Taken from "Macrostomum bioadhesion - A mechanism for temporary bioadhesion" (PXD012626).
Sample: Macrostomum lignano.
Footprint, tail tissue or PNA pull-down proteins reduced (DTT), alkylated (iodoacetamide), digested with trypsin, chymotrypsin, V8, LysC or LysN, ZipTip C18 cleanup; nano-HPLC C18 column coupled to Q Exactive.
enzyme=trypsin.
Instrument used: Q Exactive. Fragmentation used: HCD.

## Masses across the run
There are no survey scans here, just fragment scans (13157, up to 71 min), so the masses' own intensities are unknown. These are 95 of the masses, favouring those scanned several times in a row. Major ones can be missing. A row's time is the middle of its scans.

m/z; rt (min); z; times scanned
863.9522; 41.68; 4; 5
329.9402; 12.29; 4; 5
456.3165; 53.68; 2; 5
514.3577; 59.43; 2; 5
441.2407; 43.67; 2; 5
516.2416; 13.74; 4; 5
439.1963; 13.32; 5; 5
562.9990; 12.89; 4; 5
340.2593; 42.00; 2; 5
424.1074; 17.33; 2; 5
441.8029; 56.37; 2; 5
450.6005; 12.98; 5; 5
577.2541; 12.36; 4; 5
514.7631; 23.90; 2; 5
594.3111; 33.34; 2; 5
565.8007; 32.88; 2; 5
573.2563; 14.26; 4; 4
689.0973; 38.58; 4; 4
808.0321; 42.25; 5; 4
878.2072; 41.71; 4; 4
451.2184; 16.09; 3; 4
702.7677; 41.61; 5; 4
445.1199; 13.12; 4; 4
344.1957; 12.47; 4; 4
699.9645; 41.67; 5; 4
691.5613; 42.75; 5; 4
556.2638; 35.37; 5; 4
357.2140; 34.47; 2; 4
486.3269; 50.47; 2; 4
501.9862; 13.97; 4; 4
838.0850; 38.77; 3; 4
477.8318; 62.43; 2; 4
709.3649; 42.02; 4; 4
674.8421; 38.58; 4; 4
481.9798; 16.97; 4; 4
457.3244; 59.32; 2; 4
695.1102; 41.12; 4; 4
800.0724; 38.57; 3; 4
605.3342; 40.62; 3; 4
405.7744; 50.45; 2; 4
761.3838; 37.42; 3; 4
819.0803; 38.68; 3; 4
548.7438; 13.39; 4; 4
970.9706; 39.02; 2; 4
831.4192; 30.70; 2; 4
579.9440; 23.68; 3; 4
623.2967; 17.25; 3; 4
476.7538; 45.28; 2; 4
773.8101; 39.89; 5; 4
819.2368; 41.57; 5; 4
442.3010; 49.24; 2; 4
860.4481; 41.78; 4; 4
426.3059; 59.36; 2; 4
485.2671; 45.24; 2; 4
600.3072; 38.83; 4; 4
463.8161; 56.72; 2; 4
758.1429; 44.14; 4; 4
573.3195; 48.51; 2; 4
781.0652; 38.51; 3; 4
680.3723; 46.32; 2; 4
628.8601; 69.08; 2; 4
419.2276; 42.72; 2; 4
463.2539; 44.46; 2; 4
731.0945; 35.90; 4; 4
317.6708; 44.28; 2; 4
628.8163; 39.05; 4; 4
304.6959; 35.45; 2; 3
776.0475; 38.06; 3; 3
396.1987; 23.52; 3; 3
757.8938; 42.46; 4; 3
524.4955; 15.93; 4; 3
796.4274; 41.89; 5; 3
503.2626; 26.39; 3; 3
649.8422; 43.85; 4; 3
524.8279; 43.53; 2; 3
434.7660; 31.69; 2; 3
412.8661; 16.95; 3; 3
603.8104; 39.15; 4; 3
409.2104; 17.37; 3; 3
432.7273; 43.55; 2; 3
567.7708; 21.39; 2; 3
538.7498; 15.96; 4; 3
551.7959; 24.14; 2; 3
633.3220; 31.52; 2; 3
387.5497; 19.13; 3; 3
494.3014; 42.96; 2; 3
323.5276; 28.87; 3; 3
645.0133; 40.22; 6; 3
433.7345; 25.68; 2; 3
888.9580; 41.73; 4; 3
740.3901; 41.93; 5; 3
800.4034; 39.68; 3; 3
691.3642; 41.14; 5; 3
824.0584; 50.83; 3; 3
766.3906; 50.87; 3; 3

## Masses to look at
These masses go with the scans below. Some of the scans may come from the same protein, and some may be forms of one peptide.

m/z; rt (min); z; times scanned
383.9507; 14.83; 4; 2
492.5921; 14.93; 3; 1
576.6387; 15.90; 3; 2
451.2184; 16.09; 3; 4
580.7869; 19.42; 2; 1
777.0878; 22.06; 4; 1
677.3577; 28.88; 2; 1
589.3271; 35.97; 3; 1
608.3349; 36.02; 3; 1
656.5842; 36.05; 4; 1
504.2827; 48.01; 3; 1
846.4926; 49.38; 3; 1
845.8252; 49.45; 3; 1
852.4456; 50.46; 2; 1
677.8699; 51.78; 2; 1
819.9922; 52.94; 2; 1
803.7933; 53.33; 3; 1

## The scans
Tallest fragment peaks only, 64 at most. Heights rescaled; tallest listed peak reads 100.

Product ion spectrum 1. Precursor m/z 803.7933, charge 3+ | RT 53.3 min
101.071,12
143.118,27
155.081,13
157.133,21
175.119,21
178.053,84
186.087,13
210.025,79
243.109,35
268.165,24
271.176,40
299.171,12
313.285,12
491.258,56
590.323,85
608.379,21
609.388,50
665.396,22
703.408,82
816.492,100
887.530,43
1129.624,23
Candidate peptides:
1. AGGIGPLVQLLTGTNQALLVNTTR via the M+2 peak (confidence 90%)
Peak labels: 101.071: a2 | 155.081: internal GP | 175.119: y1 | 186.087: b3 | 243.109: internal NQ | 268.165: internal IGP | 271.176: a4 | 299.171: b4 | 491.258: y4 | 590.323: y5 | 665.396: b8 | 703.408: y6 | 816.492: y7 | 887.530: y8 | 1129.624: y10

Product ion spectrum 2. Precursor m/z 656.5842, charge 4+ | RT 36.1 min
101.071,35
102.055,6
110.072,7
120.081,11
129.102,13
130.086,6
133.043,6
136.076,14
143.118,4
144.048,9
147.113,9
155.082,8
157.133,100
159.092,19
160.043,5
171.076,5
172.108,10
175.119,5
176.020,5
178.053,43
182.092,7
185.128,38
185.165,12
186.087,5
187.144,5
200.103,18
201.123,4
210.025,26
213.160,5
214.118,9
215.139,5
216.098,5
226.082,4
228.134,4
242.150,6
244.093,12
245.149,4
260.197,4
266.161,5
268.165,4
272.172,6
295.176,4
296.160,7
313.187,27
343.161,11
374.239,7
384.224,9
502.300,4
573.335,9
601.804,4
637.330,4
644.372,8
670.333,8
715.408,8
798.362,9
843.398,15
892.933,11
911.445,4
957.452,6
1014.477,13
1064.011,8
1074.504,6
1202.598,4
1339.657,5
Candidate peptides:
1. AIQAIVNEVC[Carbamidomethyl]SVHKDEDAAAQNIK (confidence 99%)
Peak labels: 101.071: imm(Q) | 102.055: imm(E) | 110.072: imm(H) | 129.102: y1-H2O | 130.086: y1-NH3 | 133.043: imm(C(cam)) | 147.113: y1 | 157.133: a2 | 172.108: internal QA-CO | 185.128: b2 | 185.165: internal IV-CO | 200.103: internal QA | 213.160: internal IV | 214.118: internal VN | 216.098: internal NE-CO | 226.082: internal NE-H2O | 228.134: internal NI | 242.150: internal IQ | 244.093: internal NE | 260.197: y2 | 266.161: internal HK | 295.176: b3-H2O | 296.160: b3-NH3 | 313.187: b3 | 343.161: internal VNE | 374.239: y3 | 384.224: b4 | 502.300: y4 | 573.335: y5 | 601.804: y11 2+ | 644.372: y6 | 670.333: y12 2+ | 715.408: y7 | 843.398: y15 2+ | 892.933: y16 2+ | 957.452: y17 2+ | 1014.477: y18 2+ | 1064.011: y19 2+ | 1074.504: y10 | 1202.598: y11 | 1339.657: y12

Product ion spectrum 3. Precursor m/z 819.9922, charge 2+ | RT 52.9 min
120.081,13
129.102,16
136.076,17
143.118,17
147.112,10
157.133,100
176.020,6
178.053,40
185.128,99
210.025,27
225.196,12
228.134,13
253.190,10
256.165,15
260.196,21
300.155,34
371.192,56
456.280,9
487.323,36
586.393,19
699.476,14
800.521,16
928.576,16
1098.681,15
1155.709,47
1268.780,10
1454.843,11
Candidate peptides:
1. AIADLGGLQTLVNILK (confidence 99%)
Peak labels: 129.102: y1-H2O | 147.112: y1 | 157.133: a2 | 185.128: b2 | 228.134: internal NI | 256.165: b3 | 260.196: y2 | 300.155: internal IAD | 371.192: b4 | 456.280: y8-NH3 2+ | 487.323: y4 | 586.393: y5 | 699.476: y6 | 800.521: y7 | 928.576: y8 | 1098.681: y10 | 1155.709: y11 | 1268.780: y12 | 1454.843: y14

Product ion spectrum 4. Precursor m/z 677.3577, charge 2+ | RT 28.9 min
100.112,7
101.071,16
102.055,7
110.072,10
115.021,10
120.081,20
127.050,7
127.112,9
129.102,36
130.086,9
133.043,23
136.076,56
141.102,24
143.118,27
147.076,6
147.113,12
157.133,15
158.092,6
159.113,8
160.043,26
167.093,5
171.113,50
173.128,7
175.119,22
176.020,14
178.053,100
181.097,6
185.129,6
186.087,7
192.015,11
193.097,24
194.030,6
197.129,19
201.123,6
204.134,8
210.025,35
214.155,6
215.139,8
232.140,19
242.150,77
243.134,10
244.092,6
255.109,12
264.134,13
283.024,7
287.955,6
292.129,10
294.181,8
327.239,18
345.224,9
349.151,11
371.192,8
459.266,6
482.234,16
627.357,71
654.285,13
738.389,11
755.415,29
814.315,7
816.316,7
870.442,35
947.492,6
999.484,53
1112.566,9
Candidate peptides:
1. LGAIEDQPANIGR (confidence 99%)
Peak labels: 101.071: imm(Q) | 102.055: imm(E) | 143.118: a2 | 158.092: y1-NH3 | 171.113: b2 | 175.119: y1 | 214.155: a3 | 232.140: y2 | 242.150: b3 | 345.224: y3 | 371.192: internal GAIE | 459.266: y4 | 627.357: y6 | 738.389: y7-NH3 | 755.415: y7 | 870.442: y8 | 999.484: y9 | 1112.566: y10

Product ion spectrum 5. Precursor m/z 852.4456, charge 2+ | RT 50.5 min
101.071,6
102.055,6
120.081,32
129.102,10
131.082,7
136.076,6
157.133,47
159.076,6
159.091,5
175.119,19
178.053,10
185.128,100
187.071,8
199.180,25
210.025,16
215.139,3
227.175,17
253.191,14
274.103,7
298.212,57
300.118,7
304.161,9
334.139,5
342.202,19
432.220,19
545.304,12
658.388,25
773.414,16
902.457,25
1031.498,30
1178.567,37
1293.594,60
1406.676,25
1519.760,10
Candidate peptides:
1. ALLLDFEEDLLQER (confidence 99%)
Peak labels: 101.071: imm(Q) | 102.055: imm(E) | 120.081: imm(F) | 157.133: a2 | 175.119: y1 | 185.128: b2 | 199.180: internal LL-CO | 227.175: internal LL | 298.212: b3 | 304.161: y2 | 342.202: internal LLD | 432.220: y3 | 545.304: y4 | 658.388: y5 | 773.414: y6 | 902.457: y7 | 1031.498: y8 | 1178.567: y9 | 1293.594: y10 | 1406.676: y11 | 1519.760: y12

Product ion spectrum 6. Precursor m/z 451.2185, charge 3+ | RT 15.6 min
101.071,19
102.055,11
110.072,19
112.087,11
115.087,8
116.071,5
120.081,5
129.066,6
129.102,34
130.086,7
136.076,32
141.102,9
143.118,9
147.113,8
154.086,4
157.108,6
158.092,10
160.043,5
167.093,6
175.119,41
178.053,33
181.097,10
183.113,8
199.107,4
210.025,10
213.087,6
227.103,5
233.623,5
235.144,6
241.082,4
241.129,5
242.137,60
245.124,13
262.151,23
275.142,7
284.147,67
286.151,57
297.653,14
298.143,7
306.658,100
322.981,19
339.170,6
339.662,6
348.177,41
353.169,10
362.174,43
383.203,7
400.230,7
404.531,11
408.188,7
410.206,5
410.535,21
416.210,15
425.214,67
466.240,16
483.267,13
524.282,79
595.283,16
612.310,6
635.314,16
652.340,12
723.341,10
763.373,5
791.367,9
Candidate peptides: no confident match

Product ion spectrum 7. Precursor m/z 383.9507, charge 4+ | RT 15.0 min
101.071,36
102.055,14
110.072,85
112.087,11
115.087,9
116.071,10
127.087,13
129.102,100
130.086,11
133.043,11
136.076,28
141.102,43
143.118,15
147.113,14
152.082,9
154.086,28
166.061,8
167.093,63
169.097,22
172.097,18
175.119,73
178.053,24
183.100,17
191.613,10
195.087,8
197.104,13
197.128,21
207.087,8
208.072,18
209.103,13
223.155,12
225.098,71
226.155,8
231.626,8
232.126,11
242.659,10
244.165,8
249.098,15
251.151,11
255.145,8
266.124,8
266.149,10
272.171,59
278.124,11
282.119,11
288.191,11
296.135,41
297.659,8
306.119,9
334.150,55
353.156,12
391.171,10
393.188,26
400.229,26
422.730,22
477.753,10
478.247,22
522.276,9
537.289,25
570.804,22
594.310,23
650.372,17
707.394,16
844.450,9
Candidate peptides:
1. SHAPPAQHIH[Carbamidomethyl]QPR (confidence 80%)
2. SHAPPAQH[Carbamidomethyl]IHQPR (confidence 10%)
Peak labels, taking the likeliest candidate: 101.071: imm(Q) | 110.072: imm(H) | 112.087: imm(R-NH3) | 175.119: y1 | 197.104: a2 | 207.087: b2-H2O | 225.098: b2 | 255.145: y2-NH3 | 266.149: internal APP | 272.171: y2 | 278.124: b3-H2O | 296.135: b3 | 297.659: y4 2+ | 393.188: b4 | 400.229: y3 | 422.730: y6 2+ | 478.247: y7-NH3 2+ | 522.276: y8 2+ | 570.804: y9 2+ | 594.310: y4 | 707.394: y5 | 844.450: y6

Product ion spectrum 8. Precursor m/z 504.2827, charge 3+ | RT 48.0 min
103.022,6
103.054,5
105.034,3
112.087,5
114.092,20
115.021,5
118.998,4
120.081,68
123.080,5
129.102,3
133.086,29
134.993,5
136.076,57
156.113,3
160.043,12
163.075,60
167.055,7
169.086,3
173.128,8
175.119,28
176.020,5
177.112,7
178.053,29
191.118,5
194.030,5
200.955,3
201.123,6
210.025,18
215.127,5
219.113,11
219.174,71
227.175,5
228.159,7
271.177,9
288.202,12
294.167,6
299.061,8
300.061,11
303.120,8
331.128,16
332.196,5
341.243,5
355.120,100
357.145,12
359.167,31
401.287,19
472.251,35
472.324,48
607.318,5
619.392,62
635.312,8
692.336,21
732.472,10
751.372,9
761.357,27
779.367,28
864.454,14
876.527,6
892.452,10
Candidate peptides:
1. RSDLYGSLFALLR (confidence 99%)
Peak labels: 112.087: imm(R-NH3) | 120.081: imm(F) | 136.076: imm(Y) | 173.128: internal SL-CO | 175.119: y1 | 191.118: internal FA-CO | 201.123: internal SL | 219.113: internal FA | 227.175: internal LL | 271.177: y2-NH3 | 288.202: y2 | 332.196: internal LFA | 359.167: b3 | 401.287: y3 | 472.251: b4 | 472.324: y4 | 607.318: a5 | 619.392: y5 | 635.312: b5 | 692.336: b6 | 732.472: y6 | 751.372: a7 | 761.357: b7-H2O | 779.367: b7 | 864.454: a8 | 876.527: y8 | 892.452: b8

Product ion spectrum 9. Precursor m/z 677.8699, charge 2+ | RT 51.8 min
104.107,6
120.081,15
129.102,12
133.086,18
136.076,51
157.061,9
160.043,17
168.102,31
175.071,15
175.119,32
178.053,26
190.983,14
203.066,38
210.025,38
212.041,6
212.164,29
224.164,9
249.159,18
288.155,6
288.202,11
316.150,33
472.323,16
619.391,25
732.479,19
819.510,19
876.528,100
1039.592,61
Relative to scan 8, the neutral mass is about 156.10 Da lighter. Shared peaks include scan 8's y1, y2, y4, y5, y6 and y8. Shifted by that mass: that scan's b3 to 203.066 (b2 here), b4 to 316.150 (b3 here).
Candidate peptides:
1. SDLYGSLFALLR (confidence 99%)
Peak labels: 120.081: imm(F) | 136.076: imm(Y) | 175.071: a2 | 175.119: y1 | 203.066: b2 | 288.155: a3 | 288.202: y2 | 316.150: b3 | 472.323: y4 | 619.391: y5 | 732.479: y6 | 819.510: y7 | 876.528: y8 | 1039.592: y9

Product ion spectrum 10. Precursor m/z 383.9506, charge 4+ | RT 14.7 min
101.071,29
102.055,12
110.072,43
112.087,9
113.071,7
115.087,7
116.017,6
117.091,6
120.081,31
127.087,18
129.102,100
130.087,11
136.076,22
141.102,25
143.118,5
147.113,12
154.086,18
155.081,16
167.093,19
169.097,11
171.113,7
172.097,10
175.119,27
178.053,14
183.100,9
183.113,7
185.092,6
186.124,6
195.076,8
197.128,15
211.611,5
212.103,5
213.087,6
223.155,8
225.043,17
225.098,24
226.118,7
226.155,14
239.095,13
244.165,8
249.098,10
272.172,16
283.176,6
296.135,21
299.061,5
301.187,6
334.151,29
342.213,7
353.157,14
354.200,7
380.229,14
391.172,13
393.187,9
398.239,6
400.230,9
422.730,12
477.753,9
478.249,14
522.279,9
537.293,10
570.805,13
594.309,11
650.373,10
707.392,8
Candidate peptides:
1. SHAPPAQHIH[Carbamidomethyl]QPR (confidence 70%)
2. SHAPPAQH[Carbamidomethyl]IHQPR (confidence 5%)
Peak labels, taking the likeliest candidate: 101.071: imm(Q) | 110.072: imm(H) | 112.087: imm(R-NH3) | 175.119: y1 | 225.098: b2 | 272.172: y2 | 296.135: b3 | 354.200: y5 2+ | 393.187: b4 | 400.230: y3 | 422.730: y6 2+ | 478.249: y7-NH3 2+ | 522.279: y8 2+ | 570.805: y9 2+ | 594.309: y4 | 707.392: y5

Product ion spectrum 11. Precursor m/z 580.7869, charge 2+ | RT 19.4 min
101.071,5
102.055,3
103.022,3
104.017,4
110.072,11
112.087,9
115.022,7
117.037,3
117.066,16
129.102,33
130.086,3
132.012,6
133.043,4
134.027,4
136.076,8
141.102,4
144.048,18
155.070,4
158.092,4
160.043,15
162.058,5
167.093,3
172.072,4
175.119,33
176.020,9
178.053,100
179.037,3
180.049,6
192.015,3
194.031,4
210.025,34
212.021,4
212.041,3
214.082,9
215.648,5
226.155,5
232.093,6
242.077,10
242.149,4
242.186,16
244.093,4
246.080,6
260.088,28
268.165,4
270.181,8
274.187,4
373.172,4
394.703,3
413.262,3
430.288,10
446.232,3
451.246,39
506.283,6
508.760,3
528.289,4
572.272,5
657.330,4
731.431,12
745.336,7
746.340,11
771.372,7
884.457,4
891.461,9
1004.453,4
Candidate peptides:
1. [Carbamidomethyl]-SDLNEDVRR (confidence 85%)
Peak labels: 102.055: imm(E) | 112.087: imm(R-NH3) | 117.066: a1 | 158.092: y1-NH3 | 175.119: y1 | 232.093: a2 | 242.077: b2-H2O | 260.088: b2 | 373.172: b3 | 394.703: y6 2+ | 413.262: y3-NH3 | 430.288: y3 | 451.246: y7 2+ | 508.760: y8 2+ | 528.289: y4-NH3 | 572.272: parent-NH3 2+ | 657.330: y5-NH3 | 771.372: y6-NH3 | 884.457: y7-NH3

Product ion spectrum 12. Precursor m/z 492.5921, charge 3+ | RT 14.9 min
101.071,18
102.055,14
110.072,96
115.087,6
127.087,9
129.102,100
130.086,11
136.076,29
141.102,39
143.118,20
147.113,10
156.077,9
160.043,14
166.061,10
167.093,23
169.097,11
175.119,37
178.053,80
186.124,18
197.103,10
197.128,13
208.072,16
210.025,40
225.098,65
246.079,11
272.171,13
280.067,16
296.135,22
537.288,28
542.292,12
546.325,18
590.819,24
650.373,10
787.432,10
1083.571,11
Candidate peptides:
1. SHAPPAQHIHQPR (confidence 99%)
Peak labels: 101.071: imm(Q) | 110.072: imm(H) | 175.119: y1 | 197.103: a2 | 225.098: b2 | 272.171: y2 | 296.135: b3 | 537.288: y4 | 542.292: y9 2+ | 590.819: y10 2+ | 650.373: y5 | 787.432: y6 | 1083.571: y9

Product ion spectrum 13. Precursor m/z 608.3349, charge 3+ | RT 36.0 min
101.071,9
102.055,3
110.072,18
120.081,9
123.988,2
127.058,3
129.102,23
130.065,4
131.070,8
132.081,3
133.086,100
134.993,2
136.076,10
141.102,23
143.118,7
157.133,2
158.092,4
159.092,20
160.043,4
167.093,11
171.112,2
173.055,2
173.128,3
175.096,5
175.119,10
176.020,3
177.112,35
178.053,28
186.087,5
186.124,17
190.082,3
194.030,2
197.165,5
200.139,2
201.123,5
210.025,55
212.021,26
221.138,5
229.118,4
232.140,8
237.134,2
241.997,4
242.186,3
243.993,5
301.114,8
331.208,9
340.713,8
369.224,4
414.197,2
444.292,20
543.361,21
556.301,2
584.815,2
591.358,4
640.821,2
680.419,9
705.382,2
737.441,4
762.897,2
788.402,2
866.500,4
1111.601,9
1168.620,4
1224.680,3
Candidate peptides:
1. [Carbamidomethyl]-KLDGQLGSTWHVIVGR (confidence 50%)
2. K[Carbamidomethyl]LDGQLGSTWHVIVGR (confidence 10%)
3. KLD[Carbamidomethyl]GQLGSTWHVIVGR (confidence 5%)
Peak labels, taking the likeliest candidate: 101.071: imm(Q) | 110.072: imm(H) | 141.102: b2-H2O 2+ | 158.092: y1-NH3 | 159.092: imm(W) | 175.119: y1 | 186.124: b1 | 232.140: y2 | 301.114: internal DGQ | 331.208: y3 | 340.713: y6 2+ | 414.197: internal LDGQ | 444.292: y4 | 543.361: y5 | 556.301: y10 2+ | 640.821: b11 2+ | 680.419: y6 | 705.382: y13 2+ | 762.897: y14 2+ | 866.500: y7 | 1111.601: y10 | 1224.680: y11

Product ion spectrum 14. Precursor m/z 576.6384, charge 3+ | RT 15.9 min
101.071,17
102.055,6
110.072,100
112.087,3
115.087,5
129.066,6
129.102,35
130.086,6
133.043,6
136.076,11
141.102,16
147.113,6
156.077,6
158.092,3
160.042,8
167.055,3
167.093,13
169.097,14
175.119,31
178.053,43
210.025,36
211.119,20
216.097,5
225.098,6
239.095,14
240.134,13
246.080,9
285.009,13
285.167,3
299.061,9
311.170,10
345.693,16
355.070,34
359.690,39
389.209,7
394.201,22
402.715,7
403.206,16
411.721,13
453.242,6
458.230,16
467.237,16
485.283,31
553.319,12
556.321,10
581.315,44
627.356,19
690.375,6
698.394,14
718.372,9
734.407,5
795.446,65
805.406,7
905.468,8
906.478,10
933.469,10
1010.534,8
Candidate peptides:
1. [Carbamidomethyl]-ARPAGAHSQPAAAPAAAR (confidence 35%)
2. ARPAGAH[Carbamidomethyl]SQPAAAPAAAR (confidence 15%)
Peak labels, taking the likeliest candidate: 101.071: a1 | 110.072: imm(H) | 112.087: imm(R-NH3) | 129.066: b1 | 141.102: internal PA-CO | 158.092: y1-NH3 | 169.097: internal PA | 175.119: y1 | 216.097: internal SQ | 225.098: internal HS | 240.134: internal PAA | 285.167: b2 | 311.170: internal PAAA | 359.690: b7 2+ | 394.201: b8-H2O 2+ | 403.206: b8 2+ | 458.230: b9-H2O 2+ | 467.237: b9 2+ | 485.283: y5 | 553.319: a6 | 556.321: y6 | 581.315: b6 | 627.356: y7 | 690.375: a7 | 698.394: y8 | 718.372: b7 | 795.446: y9 | 805.406: b8 | 905.468: a9 | 906.478: y10-NH3 | 933.469: b9 | 1010.534: y11

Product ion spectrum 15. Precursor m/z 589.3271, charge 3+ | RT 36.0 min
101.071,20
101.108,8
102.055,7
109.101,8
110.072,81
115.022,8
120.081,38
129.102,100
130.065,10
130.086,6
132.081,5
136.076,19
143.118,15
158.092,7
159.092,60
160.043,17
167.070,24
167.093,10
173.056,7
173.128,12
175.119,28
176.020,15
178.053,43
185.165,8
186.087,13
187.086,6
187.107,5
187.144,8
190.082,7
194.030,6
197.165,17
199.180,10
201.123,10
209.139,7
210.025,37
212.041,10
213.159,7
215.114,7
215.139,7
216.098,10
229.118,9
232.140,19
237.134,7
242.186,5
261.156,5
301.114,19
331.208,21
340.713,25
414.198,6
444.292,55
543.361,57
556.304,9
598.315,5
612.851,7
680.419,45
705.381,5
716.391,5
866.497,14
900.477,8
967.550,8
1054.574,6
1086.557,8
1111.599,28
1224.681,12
Candidate peptides:
1. KLDGQLGSTWHVIVGR (confidence 99%)
Peak labels: 101.071: imm(Q) | 101.108: a1 | 110.072: imm(H) | 158.092: y1-NH3 | 159.092: imm(W) | 173.056: internal DG | 175.119: y1 | 185.165: internal VI-CO | 186.087: internal GQ | 201.123: internal LD-CO | 209.139: internal HV-CO | 213.159: internal VI | 215.114: y2-NH3 | 229.118: internal LD | 232.140: y2 | 237.134: internal HV | 242.186: b2 | 301.114: internal DGQ | 331.208: y3 | 340.713: y6 2+ | 414.198: internal LDGQ | 444.292: y4 | 543.361: y5 | 556.304: y10 2+ | 612.851: y11 2+ | 680.419: y6 | 705.381: y13 2+ | 866.497: y7 | 900.477: b9 | 967.550: y8 | 1054.574: y9 | 1086.557: b10 | 1111.599: y10 | 1224.681: y11

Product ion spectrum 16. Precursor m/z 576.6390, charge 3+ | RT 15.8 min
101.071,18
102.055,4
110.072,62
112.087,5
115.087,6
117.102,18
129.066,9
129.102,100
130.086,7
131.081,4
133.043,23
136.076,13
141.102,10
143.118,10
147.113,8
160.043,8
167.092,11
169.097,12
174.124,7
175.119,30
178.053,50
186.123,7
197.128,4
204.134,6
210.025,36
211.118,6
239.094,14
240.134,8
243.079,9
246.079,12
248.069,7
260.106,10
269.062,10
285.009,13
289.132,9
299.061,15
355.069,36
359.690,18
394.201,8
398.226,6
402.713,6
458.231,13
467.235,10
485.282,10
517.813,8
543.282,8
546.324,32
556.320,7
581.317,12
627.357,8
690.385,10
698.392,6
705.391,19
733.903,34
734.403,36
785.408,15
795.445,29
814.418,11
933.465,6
Candidate peptides:
1. ARPAGAH[Carbamidomethyl]SQPAAAPAAAR (confidence 35%)
Peak labels: 101.071: imm(Q) | 110.072: imm(H) | 112.087: imm(R-NH3) | 175.119: y1 | 211.118: b2-NH3 | 240.134: internal PAA | 359.690: b7 2+ | 394.201: b8-H2O 2+ | 398.226: y9 2+ | 458.231: b9-H2O 2+ | 467.235: b9 2+ | 485.282: y5 | 556.320: y6 | 627.357: y7 | 698.392: y8 | 795.445: y9 | 933.465: b9

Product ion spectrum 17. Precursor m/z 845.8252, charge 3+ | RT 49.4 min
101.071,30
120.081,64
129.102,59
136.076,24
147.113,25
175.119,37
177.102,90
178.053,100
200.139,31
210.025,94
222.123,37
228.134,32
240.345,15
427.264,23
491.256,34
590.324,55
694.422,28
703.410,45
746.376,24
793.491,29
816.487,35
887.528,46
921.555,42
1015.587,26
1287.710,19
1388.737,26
Candidate peptides:
1. KAGGIGPLVQLLTGTNQALLVNTTR (confidence 99%)
Peak labels: 101.071: imm(Q) | 120.081: b3-H2O 2+ | 175.119: y1 | 200.139: b2 | 228.134: internal VQ | 427.264: b5 | 491.256: y4 | 590.324: y5 | 694.422: b8 | 703.410: y6 | 793.491: b9 | 816.487: y7 | 887.528: y8 | 921.555: b10 | 1015.587: y9 | 1287.710: y12 | 1388.737: y13

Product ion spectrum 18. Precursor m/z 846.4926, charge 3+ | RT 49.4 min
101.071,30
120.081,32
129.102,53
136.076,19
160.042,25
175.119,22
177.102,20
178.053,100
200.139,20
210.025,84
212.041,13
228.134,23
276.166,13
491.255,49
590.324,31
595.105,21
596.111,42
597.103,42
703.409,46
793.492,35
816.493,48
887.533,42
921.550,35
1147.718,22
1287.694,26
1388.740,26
Candidate peptides:
1. KAGGIGPLVQLLTGTNQALLVNTTR via the M+2 peak (confidence 99%)
Peak labels: 101.071: imm(Q) | 120.081: b3-H2O 2+ | 175.119: y1 | 200.139: b2 | 228.134: internal VQ | 276.166: y2 | 491.255: y4 | 590.324: y5 | 703.409: y6 | 793.492: b9 | 816.493: y7 | 887.533: y8 | 921.550: b10 | 1147.718: b12 | 1287.694: y12 | 1388.740: y13

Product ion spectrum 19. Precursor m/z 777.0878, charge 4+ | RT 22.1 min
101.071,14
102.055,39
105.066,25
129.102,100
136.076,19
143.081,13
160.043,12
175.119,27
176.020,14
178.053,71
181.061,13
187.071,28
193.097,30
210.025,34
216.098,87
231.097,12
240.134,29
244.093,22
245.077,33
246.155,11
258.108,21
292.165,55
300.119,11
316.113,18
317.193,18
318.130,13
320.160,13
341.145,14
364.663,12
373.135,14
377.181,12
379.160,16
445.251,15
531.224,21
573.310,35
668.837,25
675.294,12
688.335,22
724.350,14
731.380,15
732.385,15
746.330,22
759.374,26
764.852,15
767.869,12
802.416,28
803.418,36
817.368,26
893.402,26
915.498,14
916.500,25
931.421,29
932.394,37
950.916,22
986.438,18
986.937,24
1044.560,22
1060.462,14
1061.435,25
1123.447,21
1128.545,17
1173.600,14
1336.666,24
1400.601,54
Candidate peptides:
1. KSGDGETAADEAADGAEKPDQEGDADQQAAR via the M+2 peak (confidence 99%)
Peak labels: 101.071: imm(Q) | 102.055: imm(E) | 175.119: y1 | 244.093: internal ADG | 246.155: y2 | 258.108: internal AAD | 316.113: internal ADE | 317.193: y3 | 341.145: internal PDQ | 364.663: b8-H2O 2+ | 373.135: internal DQE | 445.251: y4 | 531.224: b11 2+ | 573.310: y5 | 675.294: b7 | 688.335: y6 | 746.330: b8 | 759.374: y7 | 764.852: y14 2+ | 817.368: b9 | 893.402: y17 2+ | 931.421: y9 | 932.394: b10 | 950.916: y18 2+ | 986.438: y19 2+ | 986.937: y19 2+ iso1 | 1060.462: y10 | 1061.435: b11 | 1400.601: y13

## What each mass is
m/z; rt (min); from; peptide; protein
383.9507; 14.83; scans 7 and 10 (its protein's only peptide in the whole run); SHAPPAQHIH[Carbamidomethyl]QPR (site uncertain); Death-associated protein 1 (A0A1I8HH18) (rests on one peptide)
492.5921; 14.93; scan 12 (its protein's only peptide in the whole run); SHAPPAQHIHQPR; Death-associated protein 1 (A0A1I8HH18) (rests on one peptide)
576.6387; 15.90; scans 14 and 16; ARPAGAH[Carbamidomethyl]SQPAAAPAAAR (only a guess); Microtubule-associated protein RP/EB family member 1 (A0A267GS60), if the peptide is right
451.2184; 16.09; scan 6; unlabelled; -
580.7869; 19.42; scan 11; [Carbamidomethyl]-SDLNEDVRR; ATP-dependent DNA helicase (A0A1I8H8S6)
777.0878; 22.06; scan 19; KSGDGETAADEAADGAEKPDQEGDADQQAAR via the M+2 peak; U-box domain-containing protein (A0A267FV62)
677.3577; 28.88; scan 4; LGAIEDQPANIGR; Adenylate kinase (A0A1I8IJP1)
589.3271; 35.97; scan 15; KLDGQLGSTWHVIVGR; ATP-dependent DNA helicase (A0A1I8H8S6)
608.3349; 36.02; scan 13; [Carbamidomethyl]-KLDGQLGSTWHVIVGR (uncertain); ATP-dependent DNA helicase (A0A1I8H8S6), if the peptide is right
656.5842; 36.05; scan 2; AIQAIVNEVC[Carbamidomethyl]SVHKDEDAAAQNIK; ATP-dependent DNA helicase (A0A1I8H8S6)
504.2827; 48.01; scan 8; RSDLYGSLFALLR; U-box domain-containing protein (A0A267FV62)
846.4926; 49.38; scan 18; KAGGIGPLVQLLTGTNQALLVNTTR via the M+2 peak; U-box domain-containing protein (A0A267FV62)
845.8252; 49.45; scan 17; KAGGIGPLVQLLTGTNQALLVNTTR; U-box domain-containing protein (A0A267FV62)
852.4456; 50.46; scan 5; ALLLDFEEDLLQER; Adenylate kinase (A0A1I8IJP1)
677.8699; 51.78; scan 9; SDLYGSLFALLR; U-box domain-containing protein (A0A267FV62)
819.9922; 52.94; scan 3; AIADLGGLQTLVNILK; U-box domain-containing protein (A0A267FV62)
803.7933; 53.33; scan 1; AGGIGPLVQLLTGTNQALLVNTTR via the M+2 peak; U-box domain-containing protein (A0A267FV62)

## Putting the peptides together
- Scans 1, 3, 8, 9, 17, 18 and 19: 6 peptides of U-box domain-containing protein (BOX15_Mlig020657g3, A0A267FV62). These scans cover residues 302-314, 327-357, 509-524 and 771-795 of its 1039 residues.
- Scans 2, 11 and 15: 3 peptides of ATP-dependent DNA helicase (A0A1I8H8S6). These scans cover residues 2596-2628 and 2630-2645 of its 4888 residues. Scan 13 may belong here too.
- Scans 4 and 5: 2 peptides of Adenylate kinase (A0A1I8IJP1). These scans cover residues 408-421 and 429-441 of its 854 residues.